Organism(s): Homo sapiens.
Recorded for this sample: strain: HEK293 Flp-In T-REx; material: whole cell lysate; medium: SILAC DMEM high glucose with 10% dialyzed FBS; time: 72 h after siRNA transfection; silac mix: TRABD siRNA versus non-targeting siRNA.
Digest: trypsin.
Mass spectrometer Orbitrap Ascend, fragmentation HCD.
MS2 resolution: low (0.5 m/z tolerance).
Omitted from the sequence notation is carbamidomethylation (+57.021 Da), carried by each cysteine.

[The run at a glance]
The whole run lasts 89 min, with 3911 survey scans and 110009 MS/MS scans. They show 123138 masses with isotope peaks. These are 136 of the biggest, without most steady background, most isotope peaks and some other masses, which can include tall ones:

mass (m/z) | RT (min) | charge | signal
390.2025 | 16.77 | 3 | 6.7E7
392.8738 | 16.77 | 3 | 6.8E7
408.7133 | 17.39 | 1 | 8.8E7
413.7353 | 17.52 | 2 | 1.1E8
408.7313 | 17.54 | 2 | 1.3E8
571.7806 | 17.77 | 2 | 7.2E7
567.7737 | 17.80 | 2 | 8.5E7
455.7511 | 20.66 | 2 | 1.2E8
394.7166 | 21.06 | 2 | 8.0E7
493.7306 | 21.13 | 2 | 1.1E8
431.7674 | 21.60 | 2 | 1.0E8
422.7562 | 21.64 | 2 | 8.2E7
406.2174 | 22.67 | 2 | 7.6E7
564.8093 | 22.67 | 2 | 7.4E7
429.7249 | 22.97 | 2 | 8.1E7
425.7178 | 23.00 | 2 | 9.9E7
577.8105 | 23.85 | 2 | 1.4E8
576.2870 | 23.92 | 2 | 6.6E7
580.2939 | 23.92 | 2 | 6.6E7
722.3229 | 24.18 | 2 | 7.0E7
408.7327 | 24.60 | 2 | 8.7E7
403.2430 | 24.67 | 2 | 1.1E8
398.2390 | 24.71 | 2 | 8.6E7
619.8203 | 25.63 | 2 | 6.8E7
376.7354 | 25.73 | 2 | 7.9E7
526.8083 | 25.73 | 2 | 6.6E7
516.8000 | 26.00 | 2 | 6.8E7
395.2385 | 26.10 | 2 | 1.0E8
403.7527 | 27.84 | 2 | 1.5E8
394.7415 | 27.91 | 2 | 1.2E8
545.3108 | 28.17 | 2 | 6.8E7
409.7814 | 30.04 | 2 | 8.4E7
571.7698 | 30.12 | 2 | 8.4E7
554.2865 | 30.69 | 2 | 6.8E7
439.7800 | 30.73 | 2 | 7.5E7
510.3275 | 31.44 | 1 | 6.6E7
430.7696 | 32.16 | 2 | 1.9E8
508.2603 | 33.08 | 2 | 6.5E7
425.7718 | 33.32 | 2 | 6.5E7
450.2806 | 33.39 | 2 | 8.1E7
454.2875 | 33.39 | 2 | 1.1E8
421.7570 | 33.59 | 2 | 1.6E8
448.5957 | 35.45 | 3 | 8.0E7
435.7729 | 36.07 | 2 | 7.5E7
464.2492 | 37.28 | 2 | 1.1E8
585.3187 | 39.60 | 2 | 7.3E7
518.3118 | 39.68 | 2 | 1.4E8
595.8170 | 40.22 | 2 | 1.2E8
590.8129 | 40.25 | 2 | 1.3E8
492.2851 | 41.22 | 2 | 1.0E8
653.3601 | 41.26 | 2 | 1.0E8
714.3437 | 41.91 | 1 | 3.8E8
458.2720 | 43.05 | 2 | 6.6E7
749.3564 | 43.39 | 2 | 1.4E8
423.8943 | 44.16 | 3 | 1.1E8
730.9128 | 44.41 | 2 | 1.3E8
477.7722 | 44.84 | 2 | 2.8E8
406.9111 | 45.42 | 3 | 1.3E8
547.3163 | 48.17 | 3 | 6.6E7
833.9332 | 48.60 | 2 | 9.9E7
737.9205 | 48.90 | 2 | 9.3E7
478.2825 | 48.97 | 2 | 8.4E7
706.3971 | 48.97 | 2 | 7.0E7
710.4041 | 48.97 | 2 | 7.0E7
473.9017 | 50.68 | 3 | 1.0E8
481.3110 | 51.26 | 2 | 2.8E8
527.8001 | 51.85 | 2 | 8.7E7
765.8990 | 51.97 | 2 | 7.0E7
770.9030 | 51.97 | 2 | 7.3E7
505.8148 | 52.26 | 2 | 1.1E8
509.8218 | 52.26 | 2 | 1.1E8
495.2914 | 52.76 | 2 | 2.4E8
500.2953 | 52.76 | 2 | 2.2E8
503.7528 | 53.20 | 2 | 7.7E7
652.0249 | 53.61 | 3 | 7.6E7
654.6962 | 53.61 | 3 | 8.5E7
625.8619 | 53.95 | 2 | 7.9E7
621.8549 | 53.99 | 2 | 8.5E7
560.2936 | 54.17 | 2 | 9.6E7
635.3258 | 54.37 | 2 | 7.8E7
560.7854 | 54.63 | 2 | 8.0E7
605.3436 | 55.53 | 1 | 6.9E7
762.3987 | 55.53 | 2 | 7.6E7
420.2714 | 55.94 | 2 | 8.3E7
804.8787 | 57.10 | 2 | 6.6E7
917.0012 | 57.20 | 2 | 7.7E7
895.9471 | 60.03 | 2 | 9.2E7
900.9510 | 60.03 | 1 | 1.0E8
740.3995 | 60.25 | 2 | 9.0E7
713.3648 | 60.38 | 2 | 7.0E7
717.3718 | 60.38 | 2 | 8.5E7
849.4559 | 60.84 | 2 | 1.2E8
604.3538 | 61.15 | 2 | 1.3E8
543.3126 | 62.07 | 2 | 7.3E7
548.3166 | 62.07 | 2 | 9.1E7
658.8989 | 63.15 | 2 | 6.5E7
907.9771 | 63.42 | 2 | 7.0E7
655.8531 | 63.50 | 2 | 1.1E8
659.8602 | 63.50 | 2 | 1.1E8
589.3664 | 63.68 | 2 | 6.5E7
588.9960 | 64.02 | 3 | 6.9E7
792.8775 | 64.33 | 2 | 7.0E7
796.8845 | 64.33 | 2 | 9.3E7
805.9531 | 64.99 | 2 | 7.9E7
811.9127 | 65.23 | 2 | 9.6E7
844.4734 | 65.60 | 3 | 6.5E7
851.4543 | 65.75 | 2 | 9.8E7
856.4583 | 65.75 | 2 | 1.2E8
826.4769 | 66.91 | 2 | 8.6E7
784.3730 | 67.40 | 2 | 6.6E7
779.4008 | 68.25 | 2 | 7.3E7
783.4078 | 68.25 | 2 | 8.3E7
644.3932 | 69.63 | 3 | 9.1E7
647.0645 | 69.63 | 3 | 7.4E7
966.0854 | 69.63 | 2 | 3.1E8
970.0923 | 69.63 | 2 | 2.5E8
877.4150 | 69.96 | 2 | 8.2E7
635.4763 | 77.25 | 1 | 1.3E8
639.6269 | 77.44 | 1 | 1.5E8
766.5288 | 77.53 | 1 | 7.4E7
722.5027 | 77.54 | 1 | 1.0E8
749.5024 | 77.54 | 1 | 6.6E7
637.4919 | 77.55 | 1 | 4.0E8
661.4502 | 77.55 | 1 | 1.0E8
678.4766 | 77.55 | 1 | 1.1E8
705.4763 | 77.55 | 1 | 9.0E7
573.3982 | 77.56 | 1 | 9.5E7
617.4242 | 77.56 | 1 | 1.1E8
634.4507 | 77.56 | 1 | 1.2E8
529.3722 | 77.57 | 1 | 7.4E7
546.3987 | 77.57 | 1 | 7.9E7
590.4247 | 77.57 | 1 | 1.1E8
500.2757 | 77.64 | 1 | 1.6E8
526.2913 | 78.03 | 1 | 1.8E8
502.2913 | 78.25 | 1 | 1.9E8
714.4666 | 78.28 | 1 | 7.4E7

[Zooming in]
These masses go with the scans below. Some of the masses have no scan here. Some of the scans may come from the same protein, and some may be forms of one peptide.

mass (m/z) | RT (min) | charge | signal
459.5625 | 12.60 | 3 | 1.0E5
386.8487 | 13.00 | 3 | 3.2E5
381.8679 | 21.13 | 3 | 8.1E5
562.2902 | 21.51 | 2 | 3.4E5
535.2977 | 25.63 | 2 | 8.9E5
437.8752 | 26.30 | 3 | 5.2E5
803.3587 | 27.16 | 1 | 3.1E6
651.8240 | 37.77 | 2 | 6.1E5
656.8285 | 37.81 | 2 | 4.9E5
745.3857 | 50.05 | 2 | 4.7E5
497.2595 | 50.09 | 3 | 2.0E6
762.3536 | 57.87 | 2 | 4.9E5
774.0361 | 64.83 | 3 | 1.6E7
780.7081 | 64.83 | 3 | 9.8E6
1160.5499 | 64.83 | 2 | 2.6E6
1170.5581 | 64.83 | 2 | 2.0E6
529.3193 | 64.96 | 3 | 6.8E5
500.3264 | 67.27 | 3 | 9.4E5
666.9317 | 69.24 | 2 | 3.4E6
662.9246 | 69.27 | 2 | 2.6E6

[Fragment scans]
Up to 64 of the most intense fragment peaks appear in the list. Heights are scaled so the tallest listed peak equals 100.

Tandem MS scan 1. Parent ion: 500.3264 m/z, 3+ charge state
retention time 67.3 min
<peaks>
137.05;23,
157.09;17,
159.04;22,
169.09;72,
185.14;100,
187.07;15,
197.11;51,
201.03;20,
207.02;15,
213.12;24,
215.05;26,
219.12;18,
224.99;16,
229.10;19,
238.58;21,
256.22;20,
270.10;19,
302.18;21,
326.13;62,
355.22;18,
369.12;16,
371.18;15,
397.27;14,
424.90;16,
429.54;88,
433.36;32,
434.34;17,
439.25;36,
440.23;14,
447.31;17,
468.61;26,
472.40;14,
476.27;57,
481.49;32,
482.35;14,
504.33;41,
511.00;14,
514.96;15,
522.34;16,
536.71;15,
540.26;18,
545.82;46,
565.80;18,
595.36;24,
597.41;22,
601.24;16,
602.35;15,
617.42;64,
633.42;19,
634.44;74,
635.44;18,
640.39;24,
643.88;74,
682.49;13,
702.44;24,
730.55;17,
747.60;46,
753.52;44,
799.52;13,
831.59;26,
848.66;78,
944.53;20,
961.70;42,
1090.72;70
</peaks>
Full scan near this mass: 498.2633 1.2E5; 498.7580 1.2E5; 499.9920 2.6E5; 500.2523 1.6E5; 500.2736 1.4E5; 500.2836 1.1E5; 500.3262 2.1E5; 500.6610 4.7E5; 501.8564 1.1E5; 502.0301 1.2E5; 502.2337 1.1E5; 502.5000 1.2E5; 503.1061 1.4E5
Fragment matches: 185.14 y1 +R(+10) | 434.34 y3 +LK(+8) | 634.44 y5 +SL | 747.60 y6 +I | 848.66 y7 +T | 424.90 y7^2 | 961.70 y8 +I | 481.49 y8^2 | 1090.72 y9 +E | 545.82 y9^2 | 595.36 y10^2 +V | 643.88 y11^2 +P | 213.12 b2 +IV | 326.13 b6^2 | 433.36 b8^2 +TI | 617.42 y5-NH3 | 730.55 y6-NH3 | 831.59 y7-NH3 | 633.42 b6-H2O | 635.44 y5 isotope
Candidate: IVPVEITISLLK(+8)R(+10)
Conf.: firm, 99%
Protein: UMP-CMP kinase (CMPK1, P30085)

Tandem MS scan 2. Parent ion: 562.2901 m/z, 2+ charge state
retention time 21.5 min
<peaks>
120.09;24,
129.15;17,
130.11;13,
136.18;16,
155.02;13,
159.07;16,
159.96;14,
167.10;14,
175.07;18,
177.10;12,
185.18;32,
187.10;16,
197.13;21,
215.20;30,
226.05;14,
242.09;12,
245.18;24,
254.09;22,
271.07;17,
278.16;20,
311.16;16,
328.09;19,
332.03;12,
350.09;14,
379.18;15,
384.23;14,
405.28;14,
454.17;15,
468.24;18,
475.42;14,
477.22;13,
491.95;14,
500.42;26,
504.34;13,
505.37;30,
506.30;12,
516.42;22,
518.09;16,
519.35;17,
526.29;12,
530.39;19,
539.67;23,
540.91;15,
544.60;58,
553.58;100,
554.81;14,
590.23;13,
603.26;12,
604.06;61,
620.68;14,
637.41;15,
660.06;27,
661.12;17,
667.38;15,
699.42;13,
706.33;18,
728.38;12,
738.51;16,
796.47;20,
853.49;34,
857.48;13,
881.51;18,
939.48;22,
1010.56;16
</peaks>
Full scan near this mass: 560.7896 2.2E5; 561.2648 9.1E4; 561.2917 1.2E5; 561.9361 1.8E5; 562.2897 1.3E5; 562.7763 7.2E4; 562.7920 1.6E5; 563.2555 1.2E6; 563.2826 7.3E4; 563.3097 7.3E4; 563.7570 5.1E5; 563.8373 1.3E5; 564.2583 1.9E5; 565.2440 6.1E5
Fragment matches: 175.07 y1 +R | 699.42 y6 | 796.47 y7 +P | 853.49 y8 +G | 271.07 b2 +NR | 328.09 b3 +G | 706.33 b7 | 254.09 b2-NH3 | 311.16 b3-NH3 | 504.34 b5-H2O | 505.37 y4 or y9^2 | 553.58 prec-H2O^2 | 159.07 W immonium
Candidate: NRGPPPSWGR
Conf.: firm, 99%
Protein: Serine/arginine-rich splicing factor 3 (SRSF3, P84103)

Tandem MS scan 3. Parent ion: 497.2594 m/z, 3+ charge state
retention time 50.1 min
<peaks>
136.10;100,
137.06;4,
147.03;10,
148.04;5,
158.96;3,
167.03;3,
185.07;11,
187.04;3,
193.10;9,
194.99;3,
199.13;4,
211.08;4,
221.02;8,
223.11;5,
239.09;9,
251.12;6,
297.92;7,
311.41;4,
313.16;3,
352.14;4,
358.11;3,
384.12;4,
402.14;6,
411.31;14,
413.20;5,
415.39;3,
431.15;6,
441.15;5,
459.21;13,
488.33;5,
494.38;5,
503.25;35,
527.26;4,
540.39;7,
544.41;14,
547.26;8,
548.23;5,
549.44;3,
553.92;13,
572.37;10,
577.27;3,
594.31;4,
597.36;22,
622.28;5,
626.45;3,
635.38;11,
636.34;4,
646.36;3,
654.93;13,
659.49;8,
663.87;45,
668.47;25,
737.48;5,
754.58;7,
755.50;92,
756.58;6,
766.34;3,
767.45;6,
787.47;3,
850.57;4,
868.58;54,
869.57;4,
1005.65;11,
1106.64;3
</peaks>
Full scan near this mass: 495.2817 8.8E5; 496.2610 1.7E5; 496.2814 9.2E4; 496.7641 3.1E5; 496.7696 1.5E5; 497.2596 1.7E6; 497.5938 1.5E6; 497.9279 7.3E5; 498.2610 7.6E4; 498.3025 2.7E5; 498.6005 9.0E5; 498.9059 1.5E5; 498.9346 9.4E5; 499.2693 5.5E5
Fragment matches: 185.07 y1 +R(+10) | 411.31 y3 +LL | 597.36 y5 +GE | 668.47 y6 +A | 755.50 y7 +S | 868.58 y8 +L | 1005.65 y9 +H | 503.25 y9^2 | 1106.64 y10 +T | 553.92 y10^2 | 635.38 y11^2 +Y | 663.87 y12^2 +G | 221.02 b2 +YG | 384.12 b3 +Y | 622.28 b5 +TH | 737.48 y7-H2O | 850.57 y8-H2O | 654.93 y12-H2O^2 | 193.10 a2 | 594.31 a5 | 136.10 Y immonium | 756.58 y7 isotope | 869.57 y8 isotope
Candidate: YGYTHLSAGELLR(+10)
Conf.: firm, 99%
Protein: UMP-CMP kinase (CMPK1, P30085)

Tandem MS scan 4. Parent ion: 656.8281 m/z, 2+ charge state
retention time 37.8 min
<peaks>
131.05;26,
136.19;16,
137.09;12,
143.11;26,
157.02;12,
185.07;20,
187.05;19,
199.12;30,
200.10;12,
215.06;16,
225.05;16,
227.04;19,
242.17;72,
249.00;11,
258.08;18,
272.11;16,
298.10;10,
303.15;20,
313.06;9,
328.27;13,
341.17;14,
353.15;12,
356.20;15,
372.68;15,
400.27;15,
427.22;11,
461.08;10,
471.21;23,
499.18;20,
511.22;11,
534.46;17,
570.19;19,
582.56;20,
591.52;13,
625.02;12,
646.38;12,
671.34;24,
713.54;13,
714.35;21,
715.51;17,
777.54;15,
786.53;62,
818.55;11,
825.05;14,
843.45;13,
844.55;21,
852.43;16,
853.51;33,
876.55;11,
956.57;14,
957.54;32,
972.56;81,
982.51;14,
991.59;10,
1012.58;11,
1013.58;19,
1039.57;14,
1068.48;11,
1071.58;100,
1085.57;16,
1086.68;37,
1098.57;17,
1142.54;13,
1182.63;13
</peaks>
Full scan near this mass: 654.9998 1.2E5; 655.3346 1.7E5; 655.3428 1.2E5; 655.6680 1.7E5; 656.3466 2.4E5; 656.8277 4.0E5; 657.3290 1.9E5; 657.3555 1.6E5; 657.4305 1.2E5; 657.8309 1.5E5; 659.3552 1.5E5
Fragment matches: 185.07 y1 +R(+10) | 499.18 y4 +GQE | 570.19 y5 +A | 671.34 y6 +T | 786.53 y7 +D | 972.56 y8 +W | 1071.58 y9 +V | 242.17 b2 +LQ | 341.17 b3 +V | 225.05 b2-NH3 | 853.51 b8-H2O | 982.51 b9-NH3
Candidate: LQVWDTAGQER(+10)
Conf.: firm, 99%
Protein: Ras-related protein Rab-13 (RAB13, P51153)

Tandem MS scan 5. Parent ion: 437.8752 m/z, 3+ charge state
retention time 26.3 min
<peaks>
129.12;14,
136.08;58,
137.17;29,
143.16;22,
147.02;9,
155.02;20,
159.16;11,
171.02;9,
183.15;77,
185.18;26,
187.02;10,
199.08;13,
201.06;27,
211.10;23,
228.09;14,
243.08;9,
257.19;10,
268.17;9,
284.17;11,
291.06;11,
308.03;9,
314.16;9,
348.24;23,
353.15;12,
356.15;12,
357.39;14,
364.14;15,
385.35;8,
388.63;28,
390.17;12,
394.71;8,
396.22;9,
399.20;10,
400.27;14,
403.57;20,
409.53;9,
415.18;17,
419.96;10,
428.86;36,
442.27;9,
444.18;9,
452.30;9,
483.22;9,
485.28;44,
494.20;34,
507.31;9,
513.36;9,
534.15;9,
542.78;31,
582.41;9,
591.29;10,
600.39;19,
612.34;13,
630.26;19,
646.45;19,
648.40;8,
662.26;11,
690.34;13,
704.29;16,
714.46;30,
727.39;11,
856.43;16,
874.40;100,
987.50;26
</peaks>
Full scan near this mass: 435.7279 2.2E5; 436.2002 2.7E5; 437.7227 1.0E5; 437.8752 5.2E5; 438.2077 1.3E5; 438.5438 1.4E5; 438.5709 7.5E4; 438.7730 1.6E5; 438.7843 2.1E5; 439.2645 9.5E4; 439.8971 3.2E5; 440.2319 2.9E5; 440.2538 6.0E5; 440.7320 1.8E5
Fragment matches: 185.18 y1 +R(+10) | 348.24 y2 +Y | 485.28 y3 +H | 600.39 y4 +D | 714.46 y5 +N | 874.40 y6 +C | 987.50 y7 +I | 494.20 y7^2 | 542.78 y8^2 +P | 228.09 b2 +IN | 428.86 y6-H2O^2 | 136.08 Y immonium
Candidate: INPICNDHYR(+10)
Conf.: firm, 99%
Protein: Lymphokine-activated killer T-cell-originated protein kinase (PBK, Q96KB5)

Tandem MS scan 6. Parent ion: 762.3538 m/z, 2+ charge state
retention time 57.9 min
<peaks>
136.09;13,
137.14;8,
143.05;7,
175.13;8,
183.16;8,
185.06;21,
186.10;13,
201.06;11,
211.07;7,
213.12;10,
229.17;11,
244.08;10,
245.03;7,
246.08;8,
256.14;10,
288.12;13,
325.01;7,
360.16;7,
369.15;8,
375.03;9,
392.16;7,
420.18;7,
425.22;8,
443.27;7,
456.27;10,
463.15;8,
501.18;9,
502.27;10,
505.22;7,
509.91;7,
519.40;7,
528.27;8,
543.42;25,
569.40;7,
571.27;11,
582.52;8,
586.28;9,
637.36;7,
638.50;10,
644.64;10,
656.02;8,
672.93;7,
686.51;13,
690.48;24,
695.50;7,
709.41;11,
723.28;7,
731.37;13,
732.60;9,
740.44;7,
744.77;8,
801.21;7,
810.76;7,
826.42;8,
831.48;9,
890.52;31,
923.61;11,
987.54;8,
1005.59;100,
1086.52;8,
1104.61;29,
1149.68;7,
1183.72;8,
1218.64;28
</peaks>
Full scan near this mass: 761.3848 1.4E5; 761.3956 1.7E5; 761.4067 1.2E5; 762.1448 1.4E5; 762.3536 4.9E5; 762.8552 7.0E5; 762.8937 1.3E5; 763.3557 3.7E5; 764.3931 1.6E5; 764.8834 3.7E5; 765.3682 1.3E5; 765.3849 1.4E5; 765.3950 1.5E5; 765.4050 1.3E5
Fragment matches: 185.06 y1 +R(+10) | 256.14 y2 +A | 369.15 y3 +L | 456.27 y4 +S | 543.42 y5 +S | 690.48 y6 +F | 890.52 y8 +EA | 1005.59 y9 +D | 1104.61 y10 +V | 1218.64 y11 +N | 175.13 b2 +SS | 420.18 b4 +MN | 519.40 b5 +V | 987.54 y9-H2O | 1086.52 y10-H2O | 288.12 b3-H2O | 501.18 b5-H2O | 502.27 b5-NH3 | 392.16 a4
Candidate: SSMNVDEAFSSLAR(+10)
Conf.: firm, 99%
Protein: Ras-related protein Rab-13 (RAB13, P51153)

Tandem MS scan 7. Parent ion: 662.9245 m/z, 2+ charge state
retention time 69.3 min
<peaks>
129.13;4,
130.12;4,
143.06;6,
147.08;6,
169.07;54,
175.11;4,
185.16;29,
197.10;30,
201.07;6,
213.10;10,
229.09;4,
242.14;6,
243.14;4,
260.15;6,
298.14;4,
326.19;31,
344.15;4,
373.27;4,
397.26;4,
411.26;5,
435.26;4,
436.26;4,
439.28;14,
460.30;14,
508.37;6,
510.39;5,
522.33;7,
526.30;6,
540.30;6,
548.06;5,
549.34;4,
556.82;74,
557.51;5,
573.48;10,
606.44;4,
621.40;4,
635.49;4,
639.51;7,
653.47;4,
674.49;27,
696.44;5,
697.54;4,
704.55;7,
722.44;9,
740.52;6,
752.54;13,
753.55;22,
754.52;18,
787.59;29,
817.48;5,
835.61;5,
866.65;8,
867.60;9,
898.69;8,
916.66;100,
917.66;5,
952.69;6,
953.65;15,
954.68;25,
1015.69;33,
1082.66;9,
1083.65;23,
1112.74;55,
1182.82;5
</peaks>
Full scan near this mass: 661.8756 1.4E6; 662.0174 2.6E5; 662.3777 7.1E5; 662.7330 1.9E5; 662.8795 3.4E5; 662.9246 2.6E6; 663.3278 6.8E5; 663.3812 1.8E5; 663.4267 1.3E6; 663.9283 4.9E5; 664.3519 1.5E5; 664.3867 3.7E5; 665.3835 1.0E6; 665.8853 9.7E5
Against scan 1, this peptide measures about 174.12 Da lighter. Recurring here: scan 1's b2. Moved by the same mass: scan 1's y3 to 260.15 (y2 here), y5 to 460.30 (y4 here), y6 to 573.48 (y5 here), y7 to 674.49 (y6 here), y8 to 787.59 (y7 here).
Fragment matches: 147.08 y1 +K | 260.15 y2 +L | 373.27 y3 +L | 460.30 y4 +S | 573.48 y5 +I | 674.49 y6 +T | 787.59 y7 +I | 916.66 y8 +E | 1015.69 y9 +V | 508.37 y9^2 | 1112.74 y10 +P | 556.82 y10^2 | 606.44 y11^2 +V | 213.10 b2 +IV | 752.54 b7 | 952.69 b9 +IS | 129.13 y1-H2O | 242.14 y2-H2O | 898.69 y8-H2O | 185.16 a2 | 510.39 a5 | 917.66 y8 isotope
Candidate: IVPVEITISLLK
Conf.: firm, 99%
Protein: UMP-CMP kinase (CMPK1, P30085)

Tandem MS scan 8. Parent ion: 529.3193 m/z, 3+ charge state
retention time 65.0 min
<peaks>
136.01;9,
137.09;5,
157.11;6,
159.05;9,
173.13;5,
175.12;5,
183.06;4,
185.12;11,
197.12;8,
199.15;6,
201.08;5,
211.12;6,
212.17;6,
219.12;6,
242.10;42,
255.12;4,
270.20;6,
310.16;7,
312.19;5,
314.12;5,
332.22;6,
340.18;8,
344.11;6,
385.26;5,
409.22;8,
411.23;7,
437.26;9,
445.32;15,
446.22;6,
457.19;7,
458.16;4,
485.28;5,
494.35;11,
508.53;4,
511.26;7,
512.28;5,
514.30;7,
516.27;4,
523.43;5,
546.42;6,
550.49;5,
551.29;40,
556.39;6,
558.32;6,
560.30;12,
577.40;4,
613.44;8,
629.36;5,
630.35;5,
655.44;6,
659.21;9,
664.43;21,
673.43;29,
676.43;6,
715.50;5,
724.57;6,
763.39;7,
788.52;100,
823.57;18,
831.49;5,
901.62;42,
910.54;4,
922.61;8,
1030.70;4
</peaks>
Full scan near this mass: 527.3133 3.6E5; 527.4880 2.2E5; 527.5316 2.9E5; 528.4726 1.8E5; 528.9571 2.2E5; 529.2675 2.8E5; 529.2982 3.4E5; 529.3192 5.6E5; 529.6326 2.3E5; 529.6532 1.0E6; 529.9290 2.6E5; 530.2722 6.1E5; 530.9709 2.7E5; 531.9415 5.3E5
Fragment matches: 212.17 y2 +GK(+8) | 340.18 y4 +GA | 437.26 y5 +P | 219.12 y5^2 | 494.35 y6 +G | 551.29 y7 +G | 664.43 y8 +L | 763.39 y9 +V | 910.54 y10 +F | 577.40 b5 | 676.43 b6 +V | 823.57 b7 +F | 922.61 b8 +V | 560.30 b5-NH3
Candidate: MK(+8)PLVVFVLGGPGAGK(+8)
Conf.: firm, 99%
Protein: UMP-CMP kinase (CMPK1, P30085)

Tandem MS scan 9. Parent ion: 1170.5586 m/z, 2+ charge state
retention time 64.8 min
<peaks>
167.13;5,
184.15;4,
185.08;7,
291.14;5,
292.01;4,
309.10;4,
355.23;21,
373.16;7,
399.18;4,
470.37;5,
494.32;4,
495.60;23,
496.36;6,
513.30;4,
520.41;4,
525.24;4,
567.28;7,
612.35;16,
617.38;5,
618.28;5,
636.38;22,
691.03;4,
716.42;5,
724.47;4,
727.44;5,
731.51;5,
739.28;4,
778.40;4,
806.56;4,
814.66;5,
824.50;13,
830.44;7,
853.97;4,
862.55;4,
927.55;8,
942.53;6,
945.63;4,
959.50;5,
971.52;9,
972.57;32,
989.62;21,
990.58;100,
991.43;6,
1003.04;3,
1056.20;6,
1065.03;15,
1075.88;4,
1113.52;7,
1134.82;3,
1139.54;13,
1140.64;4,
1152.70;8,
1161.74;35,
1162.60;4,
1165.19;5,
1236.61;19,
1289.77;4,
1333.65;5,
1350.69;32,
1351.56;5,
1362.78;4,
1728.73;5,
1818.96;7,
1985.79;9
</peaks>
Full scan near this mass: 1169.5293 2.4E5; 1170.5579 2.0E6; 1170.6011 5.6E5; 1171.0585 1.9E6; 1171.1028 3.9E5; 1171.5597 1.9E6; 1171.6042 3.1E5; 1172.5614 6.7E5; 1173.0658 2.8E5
Fragment matches: 185.08 y1 +R(+10) | 355.23 y3 +AV | 470.37 y4 +D | 612.35 y6 +AA | 727.44 y7 +D | 990.58 y9 +PR(+10) | 1065.03 y19^2 | 1113.52 y20^2 +P | 309.10 b3 +NPP | 513.30 b5 +GF | 731.51 b7 +AF | 830.44 b8 +V | 959.50 b9 +E | 1350.69 b12 +FED | 1728.73 b15 +PR(+10)D | 1985.79 b18 +AAD | 167.13 y1-H2O | 972.57 y9-H2O | 291.14 b3-H2O | 567.28 b6-NH3 | 942.53 b9-NH3 | 1333.65 b12-NH3 | 184.15 a2 | 1161.74 prec-H2O^2 | 991.43 y9 isotope | 1351.56 b12 isotope
Candidate: NPPGFAFVEFEDPR(+10)DAADAVR(+10)
Conf.: firm, 99%
Protein: Serine/arginine-rich splicing factor 3 (SRSF3, P84103)

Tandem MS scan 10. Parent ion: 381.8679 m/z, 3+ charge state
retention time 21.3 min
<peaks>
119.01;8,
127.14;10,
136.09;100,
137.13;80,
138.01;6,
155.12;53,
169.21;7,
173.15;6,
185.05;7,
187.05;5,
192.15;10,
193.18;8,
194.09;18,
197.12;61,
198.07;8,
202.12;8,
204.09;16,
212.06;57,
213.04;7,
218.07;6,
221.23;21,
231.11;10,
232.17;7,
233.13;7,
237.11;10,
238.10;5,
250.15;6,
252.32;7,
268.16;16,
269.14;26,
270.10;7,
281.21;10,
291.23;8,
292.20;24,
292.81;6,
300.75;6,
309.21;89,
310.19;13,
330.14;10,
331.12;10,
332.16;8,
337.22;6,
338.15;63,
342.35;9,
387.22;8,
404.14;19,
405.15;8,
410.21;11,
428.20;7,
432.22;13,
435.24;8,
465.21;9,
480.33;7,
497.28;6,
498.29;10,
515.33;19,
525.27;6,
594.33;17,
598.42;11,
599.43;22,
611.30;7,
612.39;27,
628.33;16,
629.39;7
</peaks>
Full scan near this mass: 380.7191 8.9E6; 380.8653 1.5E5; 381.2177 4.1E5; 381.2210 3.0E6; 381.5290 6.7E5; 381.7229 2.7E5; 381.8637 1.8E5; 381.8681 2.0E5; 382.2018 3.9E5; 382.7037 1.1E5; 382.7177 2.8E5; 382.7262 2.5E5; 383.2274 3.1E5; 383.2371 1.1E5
Fragment matches: 185.05 y1 +R(+10) | 428.20 y3 +WG | 612.39 y5 +PS | 404.14 y7^2 +PP | 432.22 y8^2 +G | 281.21 b2 +NR(+10) | 338.15 b3 +G | 435.24 b4 +P | 480.33 b9^2 | 410.21 y3-H2O | 497.28 y4-H2O | 498.29 y4-NH3 | 515.33 y4 or y9^2
Candidate: NR(+10)GPPPSWGR(+10)
Conf.: firm, 99%
Protein: Serine/arginine-rich splicing factor 3 (SRSF3, P84103)

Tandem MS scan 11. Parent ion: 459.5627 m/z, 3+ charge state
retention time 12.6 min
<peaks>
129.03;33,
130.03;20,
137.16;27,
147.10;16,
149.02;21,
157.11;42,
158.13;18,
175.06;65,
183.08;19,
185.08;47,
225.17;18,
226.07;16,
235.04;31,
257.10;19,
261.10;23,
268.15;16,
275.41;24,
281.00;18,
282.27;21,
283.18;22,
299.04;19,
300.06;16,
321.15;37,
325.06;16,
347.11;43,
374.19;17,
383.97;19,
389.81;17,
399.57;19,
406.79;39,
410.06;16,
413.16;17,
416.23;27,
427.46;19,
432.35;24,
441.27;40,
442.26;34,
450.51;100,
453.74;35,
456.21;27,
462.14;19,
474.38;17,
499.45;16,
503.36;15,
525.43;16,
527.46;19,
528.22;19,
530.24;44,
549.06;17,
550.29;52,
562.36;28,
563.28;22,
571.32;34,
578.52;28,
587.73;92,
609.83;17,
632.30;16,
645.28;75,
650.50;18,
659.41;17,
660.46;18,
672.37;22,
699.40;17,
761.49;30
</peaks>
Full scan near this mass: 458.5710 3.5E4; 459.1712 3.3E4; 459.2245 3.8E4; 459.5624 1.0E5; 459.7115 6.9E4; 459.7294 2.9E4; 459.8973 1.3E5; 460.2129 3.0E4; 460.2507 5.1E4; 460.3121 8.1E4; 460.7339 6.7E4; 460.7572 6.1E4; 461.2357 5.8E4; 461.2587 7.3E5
Fragment matches: 185.08 y1 +R(+10) | 321.15 y2 +K(+8) | 450.51 y3 +E | 650.50 y5 +SL | 530.24 y8^2 +NR(+10)E | 587.73 y9^2 +D | 645.28 y10^2 +D | 175.06 a2 | 432.35 b4 or y3-H2O | 453.74 prec-H2O^3
Candidate: SDDNR(+10)ESLEK(+8)R(+10)
Conf.: firm, 99%
Protein: UMP-CMP kinase (CMPK1, P30085)

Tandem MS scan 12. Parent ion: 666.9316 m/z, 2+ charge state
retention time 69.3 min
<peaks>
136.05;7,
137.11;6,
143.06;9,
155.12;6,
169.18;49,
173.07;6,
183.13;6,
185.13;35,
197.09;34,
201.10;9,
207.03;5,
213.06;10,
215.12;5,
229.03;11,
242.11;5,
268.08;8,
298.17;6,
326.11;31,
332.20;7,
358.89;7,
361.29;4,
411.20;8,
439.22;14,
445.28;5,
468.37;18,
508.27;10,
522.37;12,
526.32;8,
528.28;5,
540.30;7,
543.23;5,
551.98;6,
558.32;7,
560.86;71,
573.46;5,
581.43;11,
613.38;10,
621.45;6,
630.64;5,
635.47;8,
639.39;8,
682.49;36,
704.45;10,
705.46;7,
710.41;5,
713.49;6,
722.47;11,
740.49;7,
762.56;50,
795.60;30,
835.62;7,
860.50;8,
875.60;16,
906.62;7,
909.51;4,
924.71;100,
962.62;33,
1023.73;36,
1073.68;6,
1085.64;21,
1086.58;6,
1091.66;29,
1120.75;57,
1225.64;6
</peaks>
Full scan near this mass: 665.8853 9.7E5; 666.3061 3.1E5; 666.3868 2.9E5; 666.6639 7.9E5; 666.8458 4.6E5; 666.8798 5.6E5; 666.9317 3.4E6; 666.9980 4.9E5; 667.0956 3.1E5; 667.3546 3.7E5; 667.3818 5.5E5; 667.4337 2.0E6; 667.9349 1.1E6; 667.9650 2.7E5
Relative to scan 7, this peptide measures about 8.01 Da heavier. The peaks in common include scan 7's b2. Shifted by that mass: scan 7's y1 to 155.12, y2 to 268.08, y4 to 468.37, y5 to 581.43, y6 to 682.49.
Fragment matches: 155.12 y1 +K(+8) | 268.08 y2 +L | 468.37 y4 +SL | 581.43 y5 +I | 682.49 y6 +T | 795.60 y7 +I | 924.71 y8 +E | 1023.73 y9 +V | 1120.75 y10 +P | 560.86 y10^2 | 213.06 b2 +IV | 906.62 y8-H2O | 185.13 a2
Candidate: IVPVEITISLLK(+8)
Conf.: firm, 99%
Protein: UMP-CMP kinase (CMPK1, P30085)

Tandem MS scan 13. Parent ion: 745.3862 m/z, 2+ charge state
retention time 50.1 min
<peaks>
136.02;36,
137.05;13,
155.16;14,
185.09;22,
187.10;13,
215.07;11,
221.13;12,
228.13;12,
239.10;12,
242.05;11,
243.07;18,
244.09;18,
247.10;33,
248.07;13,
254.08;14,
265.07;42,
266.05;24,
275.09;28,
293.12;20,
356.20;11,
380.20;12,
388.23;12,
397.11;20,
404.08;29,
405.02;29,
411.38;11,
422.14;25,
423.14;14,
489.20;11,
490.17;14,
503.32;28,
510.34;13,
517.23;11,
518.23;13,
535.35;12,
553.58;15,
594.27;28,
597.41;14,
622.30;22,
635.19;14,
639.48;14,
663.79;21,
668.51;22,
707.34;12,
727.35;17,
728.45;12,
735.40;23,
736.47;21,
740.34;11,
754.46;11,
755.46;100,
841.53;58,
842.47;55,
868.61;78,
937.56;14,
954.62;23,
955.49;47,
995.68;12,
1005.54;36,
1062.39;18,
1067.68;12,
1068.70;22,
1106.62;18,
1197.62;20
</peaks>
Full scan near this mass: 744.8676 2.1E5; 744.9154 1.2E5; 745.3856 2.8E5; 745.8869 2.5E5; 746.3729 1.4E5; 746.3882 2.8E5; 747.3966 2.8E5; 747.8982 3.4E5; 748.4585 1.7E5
Same neutral mass as scan 3, in a different charge state and at about the same time. Recurring here: scan 3's y3, y5, y6, y7, y8, y9, y9^2 and y10.
Fragment matches: 185.09 y1 +R(+10) | 411.38 y3 +LL | 597.41 y5 +GE | 668.51 y6 +A | 755.46 y7 +S | 868.61 y8 +L | 1005.54 y9 +H | 503.32 y9^2 | 1106.62 y10 +T | 221.13 b2 +YG | 622.30 b5 +YTH | 735.40 b6 +L | 356.20 a3 | 594.27 a5
Candidate: YGYTHLSAGELLR(+10)
Conf.: firm, 99%
Protein: UMP-CMP kinase (CMPK1, P30085)

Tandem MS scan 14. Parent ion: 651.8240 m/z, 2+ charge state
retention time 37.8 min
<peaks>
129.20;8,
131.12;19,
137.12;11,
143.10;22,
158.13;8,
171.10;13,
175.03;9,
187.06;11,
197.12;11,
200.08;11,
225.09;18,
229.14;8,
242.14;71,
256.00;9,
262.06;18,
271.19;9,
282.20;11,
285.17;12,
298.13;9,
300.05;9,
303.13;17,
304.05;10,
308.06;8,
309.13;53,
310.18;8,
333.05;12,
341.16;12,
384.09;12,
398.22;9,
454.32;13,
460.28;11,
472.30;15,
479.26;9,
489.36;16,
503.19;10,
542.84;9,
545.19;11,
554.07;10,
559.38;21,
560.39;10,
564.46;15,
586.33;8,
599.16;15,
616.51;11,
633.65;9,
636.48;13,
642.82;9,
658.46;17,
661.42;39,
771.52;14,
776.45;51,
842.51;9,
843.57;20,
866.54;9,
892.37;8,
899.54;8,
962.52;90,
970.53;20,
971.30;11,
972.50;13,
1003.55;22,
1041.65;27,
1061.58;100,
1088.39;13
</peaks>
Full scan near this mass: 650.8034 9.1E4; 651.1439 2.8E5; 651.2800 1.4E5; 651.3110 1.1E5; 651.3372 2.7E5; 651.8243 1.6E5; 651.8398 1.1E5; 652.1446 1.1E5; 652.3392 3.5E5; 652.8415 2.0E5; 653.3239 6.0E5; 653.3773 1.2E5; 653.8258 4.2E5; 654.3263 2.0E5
Against scan 4, this peptide measures about 10.01 Da lighter. The peaks in common include that scan's b2 and b3. Moved by the same mass: scan 4's y4 to 489.36, y5 to 560.39, y6 to 661.42, y7 to 776.45, y8 to 962.52.
Fragment matches: 489.36 y4 | 560.39 y5 +A | 661.42 y6 +T | 776.45 y7 +D | 962.52 y8 +W | 1061.58 y9 +V | 242.14 b2 +LQ | 341.16 b3 +V | 158.13 y1-NH3 | 472.30 y4-NH3 | 642.82 prec-H2O^2
Candidate: LQVWDTAGQER
Conf.: firm, 99%
Protein: Ras-related protein Rab-13 (RAB13, P51153)

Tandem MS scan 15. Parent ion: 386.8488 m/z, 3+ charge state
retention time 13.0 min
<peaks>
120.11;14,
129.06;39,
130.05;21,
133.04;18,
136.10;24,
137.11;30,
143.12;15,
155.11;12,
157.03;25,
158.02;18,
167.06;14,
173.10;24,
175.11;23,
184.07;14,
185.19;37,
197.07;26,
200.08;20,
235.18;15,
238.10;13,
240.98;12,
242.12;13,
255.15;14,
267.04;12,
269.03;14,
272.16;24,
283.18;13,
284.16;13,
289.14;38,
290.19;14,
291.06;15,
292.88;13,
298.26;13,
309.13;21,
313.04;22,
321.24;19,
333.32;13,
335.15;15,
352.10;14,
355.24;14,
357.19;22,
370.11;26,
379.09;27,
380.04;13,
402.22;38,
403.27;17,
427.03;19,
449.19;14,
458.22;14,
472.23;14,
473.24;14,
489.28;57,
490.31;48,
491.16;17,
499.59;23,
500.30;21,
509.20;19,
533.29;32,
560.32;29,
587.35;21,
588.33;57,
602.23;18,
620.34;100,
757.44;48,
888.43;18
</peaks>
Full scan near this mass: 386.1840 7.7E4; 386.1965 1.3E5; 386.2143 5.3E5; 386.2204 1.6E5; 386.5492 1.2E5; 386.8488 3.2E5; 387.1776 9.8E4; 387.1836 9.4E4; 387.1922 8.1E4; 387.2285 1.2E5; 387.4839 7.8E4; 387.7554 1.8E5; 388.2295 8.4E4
Fragment matches: 185.19 y1 +R(+10) | 533.29 y4 +GYQ | 620.34 y5 +S | 757.44 y6 +H | 888.43 y7 +M | 143.12 b2 +AA | 402.22 b4 +QM | 136.10 Y immonium
Candidate: AAQMHSGYQR(+10)
Conf.: firm, 99%
Protein: RNA-binding protein 14 (RBM14, Q96PK6)

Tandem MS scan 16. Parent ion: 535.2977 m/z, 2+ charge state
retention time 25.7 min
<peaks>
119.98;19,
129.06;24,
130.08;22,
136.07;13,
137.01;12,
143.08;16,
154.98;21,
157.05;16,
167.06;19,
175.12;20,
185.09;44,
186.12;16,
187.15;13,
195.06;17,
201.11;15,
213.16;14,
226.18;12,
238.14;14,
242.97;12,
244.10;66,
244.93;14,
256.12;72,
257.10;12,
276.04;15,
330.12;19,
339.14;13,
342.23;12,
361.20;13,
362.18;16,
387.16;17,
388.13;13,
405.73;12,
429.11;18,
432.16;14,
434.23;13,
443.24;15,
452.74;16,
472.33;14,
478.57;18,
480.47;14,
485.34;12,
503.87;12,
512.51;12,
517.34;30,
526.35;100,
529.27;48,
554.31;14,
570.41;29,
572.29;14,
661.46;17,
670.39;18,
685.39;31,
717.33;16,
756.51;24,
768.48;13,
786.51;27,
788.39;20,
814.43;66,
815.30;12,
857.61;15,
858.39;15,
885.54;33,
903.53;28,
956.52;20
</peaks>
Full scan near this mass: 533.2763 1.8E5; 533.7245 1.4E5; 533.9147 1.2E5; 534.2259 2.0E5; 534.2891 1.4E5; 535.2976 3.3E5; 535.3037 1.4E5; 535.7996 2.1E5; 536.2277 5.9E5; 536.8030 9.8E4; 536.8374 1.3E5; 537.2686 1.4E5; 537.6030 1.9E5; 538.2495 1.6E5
Fragment matches: 185.09 y1 +R(+10) | 256.12 y2 +A | 661.46 y5 +YIE | 903.53 y7 +IE | 572.29 b4 | 685.39 b5 +I | 814.43 b6 +E | 885.54 b7 +A | 238.14 y2-H2O | 554.31 b4-H2O | 526.35 prec-H2O^2 | 136.07 Y immonium | 815.30 b6 isotope
Candidate: R(+10)IEYIEAR(+10)
Conf.: firm, 99%
Protein: Protein BRICK1 (BRK1, Q8WUW1)

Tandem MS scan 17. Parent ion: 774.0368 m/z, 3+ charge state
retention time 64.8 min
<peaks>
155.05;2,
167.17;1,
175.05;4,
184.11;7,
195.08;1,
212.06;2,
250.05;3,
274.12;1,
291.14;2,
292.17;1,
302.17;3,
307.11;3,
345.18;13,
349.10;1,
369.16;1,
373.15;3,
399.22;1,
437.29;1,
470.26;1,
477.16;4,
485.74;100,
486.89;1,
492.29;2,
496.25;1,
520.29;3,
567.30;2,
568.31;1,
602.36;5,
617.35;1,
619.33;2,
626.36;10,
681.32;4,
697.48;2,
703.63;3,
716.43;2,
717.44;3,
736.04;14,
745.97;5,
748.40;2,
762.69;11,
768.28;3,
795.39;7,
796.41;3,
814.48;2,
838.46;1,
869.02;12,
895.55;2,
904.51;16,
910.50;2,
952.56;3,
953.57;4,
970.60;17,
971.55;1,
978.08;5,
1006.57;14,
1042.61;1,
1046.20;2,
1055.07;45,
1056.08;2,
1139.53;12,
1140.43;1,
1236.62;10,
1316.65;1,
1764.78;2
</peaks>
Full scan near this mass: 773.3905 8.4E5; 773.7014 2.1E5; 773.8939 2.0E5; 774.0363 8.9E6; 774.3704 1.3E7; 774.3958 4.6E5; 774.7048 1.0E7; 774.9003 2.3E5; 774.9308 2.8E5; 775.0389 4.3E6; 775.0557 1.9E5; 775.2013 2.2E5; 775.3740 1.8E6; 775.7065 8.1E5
Fragment matches: 175.05 y1 +R | 345.18 y3 +AV | 602.36 y6 +AAD | 717.44 y7 +D | 970.60 y9 +PR | 485.74 y9^2 | 681.32 y12^2 +FED | 745.97 y13^2 +E | 795.39 y14^2 +V | 869.02 y15^2 +F | 904.51 y16^2 +A | 978.08 y17^2 +F | 1006.57 y18^2 +G | 1055.07 y19^2 +P | 736.04 y20^3 +P | 155.05 b3^2 +NPP | 952.56 y9-H2O | 953.57 y9-NH3 | 1046.20 y19-H2O^2 | 184.11 a2 | 768.28 prec-H2O^3 | 971.55 y9 isotope
Candidate: NPPGFAFVEFEDPRDAADAVR
Conf.: firm, 99%
Protein: Serine/arginine-rich splicing factor 3 (SRSF3, P84103)

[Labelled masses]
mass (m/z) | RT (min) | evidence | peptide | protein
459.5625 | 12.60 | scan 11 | SDDNR(+10)ESLEK(+8)R(+10) | CMPK1
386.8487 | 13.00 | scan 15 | AAQMHSGYQR(+10) | RBM14
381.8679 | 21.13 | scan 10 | NR(+10)GPPPSWGR(+10) | SRSF3
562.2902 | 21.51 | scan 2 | NRGPPPSWGR | SRSF3
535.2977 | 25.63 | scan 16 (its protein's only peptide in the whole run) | R(+10)IEYIEAR(+10) | BRK1 (rests on one peptide)
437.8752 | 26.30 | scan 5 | INPICNDHYR(+10) | PBK
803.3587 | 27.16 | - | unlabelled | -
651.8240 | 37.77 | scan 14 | LQVWDTAGQER | RAB13
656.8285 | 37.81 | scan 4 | LQVWDTAGQER(+10) | RAB13
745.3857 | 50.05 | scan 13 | YGYTHLSAGELLR(+10) | CMPK1
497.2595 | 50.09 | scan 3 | YGYTHLSAGELLR(+10) | CMPK1
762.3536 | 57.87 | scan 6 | SSMNVDEAFSSLAR(+10) | RAB13
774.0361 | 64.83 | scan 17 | NPPGFAFVEFEDPRDAADAVR | SRSF3
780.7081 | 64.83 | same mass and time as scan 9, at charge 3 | NPPGFAFVEFEDPR(+10)DAADAVR(+10) | SRSF3
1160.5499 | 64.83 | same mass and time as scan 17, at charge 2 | NPPGFAFVEFEDPRDAADAVR | SRSF3
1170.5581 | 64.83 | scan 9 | NPPGFAFVEFEDPR(+10)DAADAVR(+10) | SRSF3
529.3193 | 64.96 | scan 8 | MK(+8)PLVVFVLGGPGAGK(+8) | CMPK1
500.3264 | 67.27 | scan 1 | IVPVEITISLLK(+8)R(+10) | CMPK1
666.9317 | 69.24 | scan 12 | IVPVEITISLLK(+8) | CMPK1
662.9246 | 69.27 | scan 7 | IVPVEITISLLK | CMPK1

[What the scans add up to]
- Scans 1, 3, 7, 8, 11, 12 and 13: 5 peptides of UMP-CMP kinase (CMPK1, P30085). These scans cover residues 1-16, 27-39, 62-74 and 141-151 of its 196 residues.
- Scans 2, 9, 10 and 17: 2 peptides of Serine/arginine-rich splicing factor 3 (SRSF3, P84103). These scans cover residues 44-64 and 89-98 of its 164 residues.
- Scans 4, 6 and 14: 2 peptides of Ras-related protein Rab-13 (RAB13, P51153). These scans cover residues 59-69 and 154-167 of its 203 residues.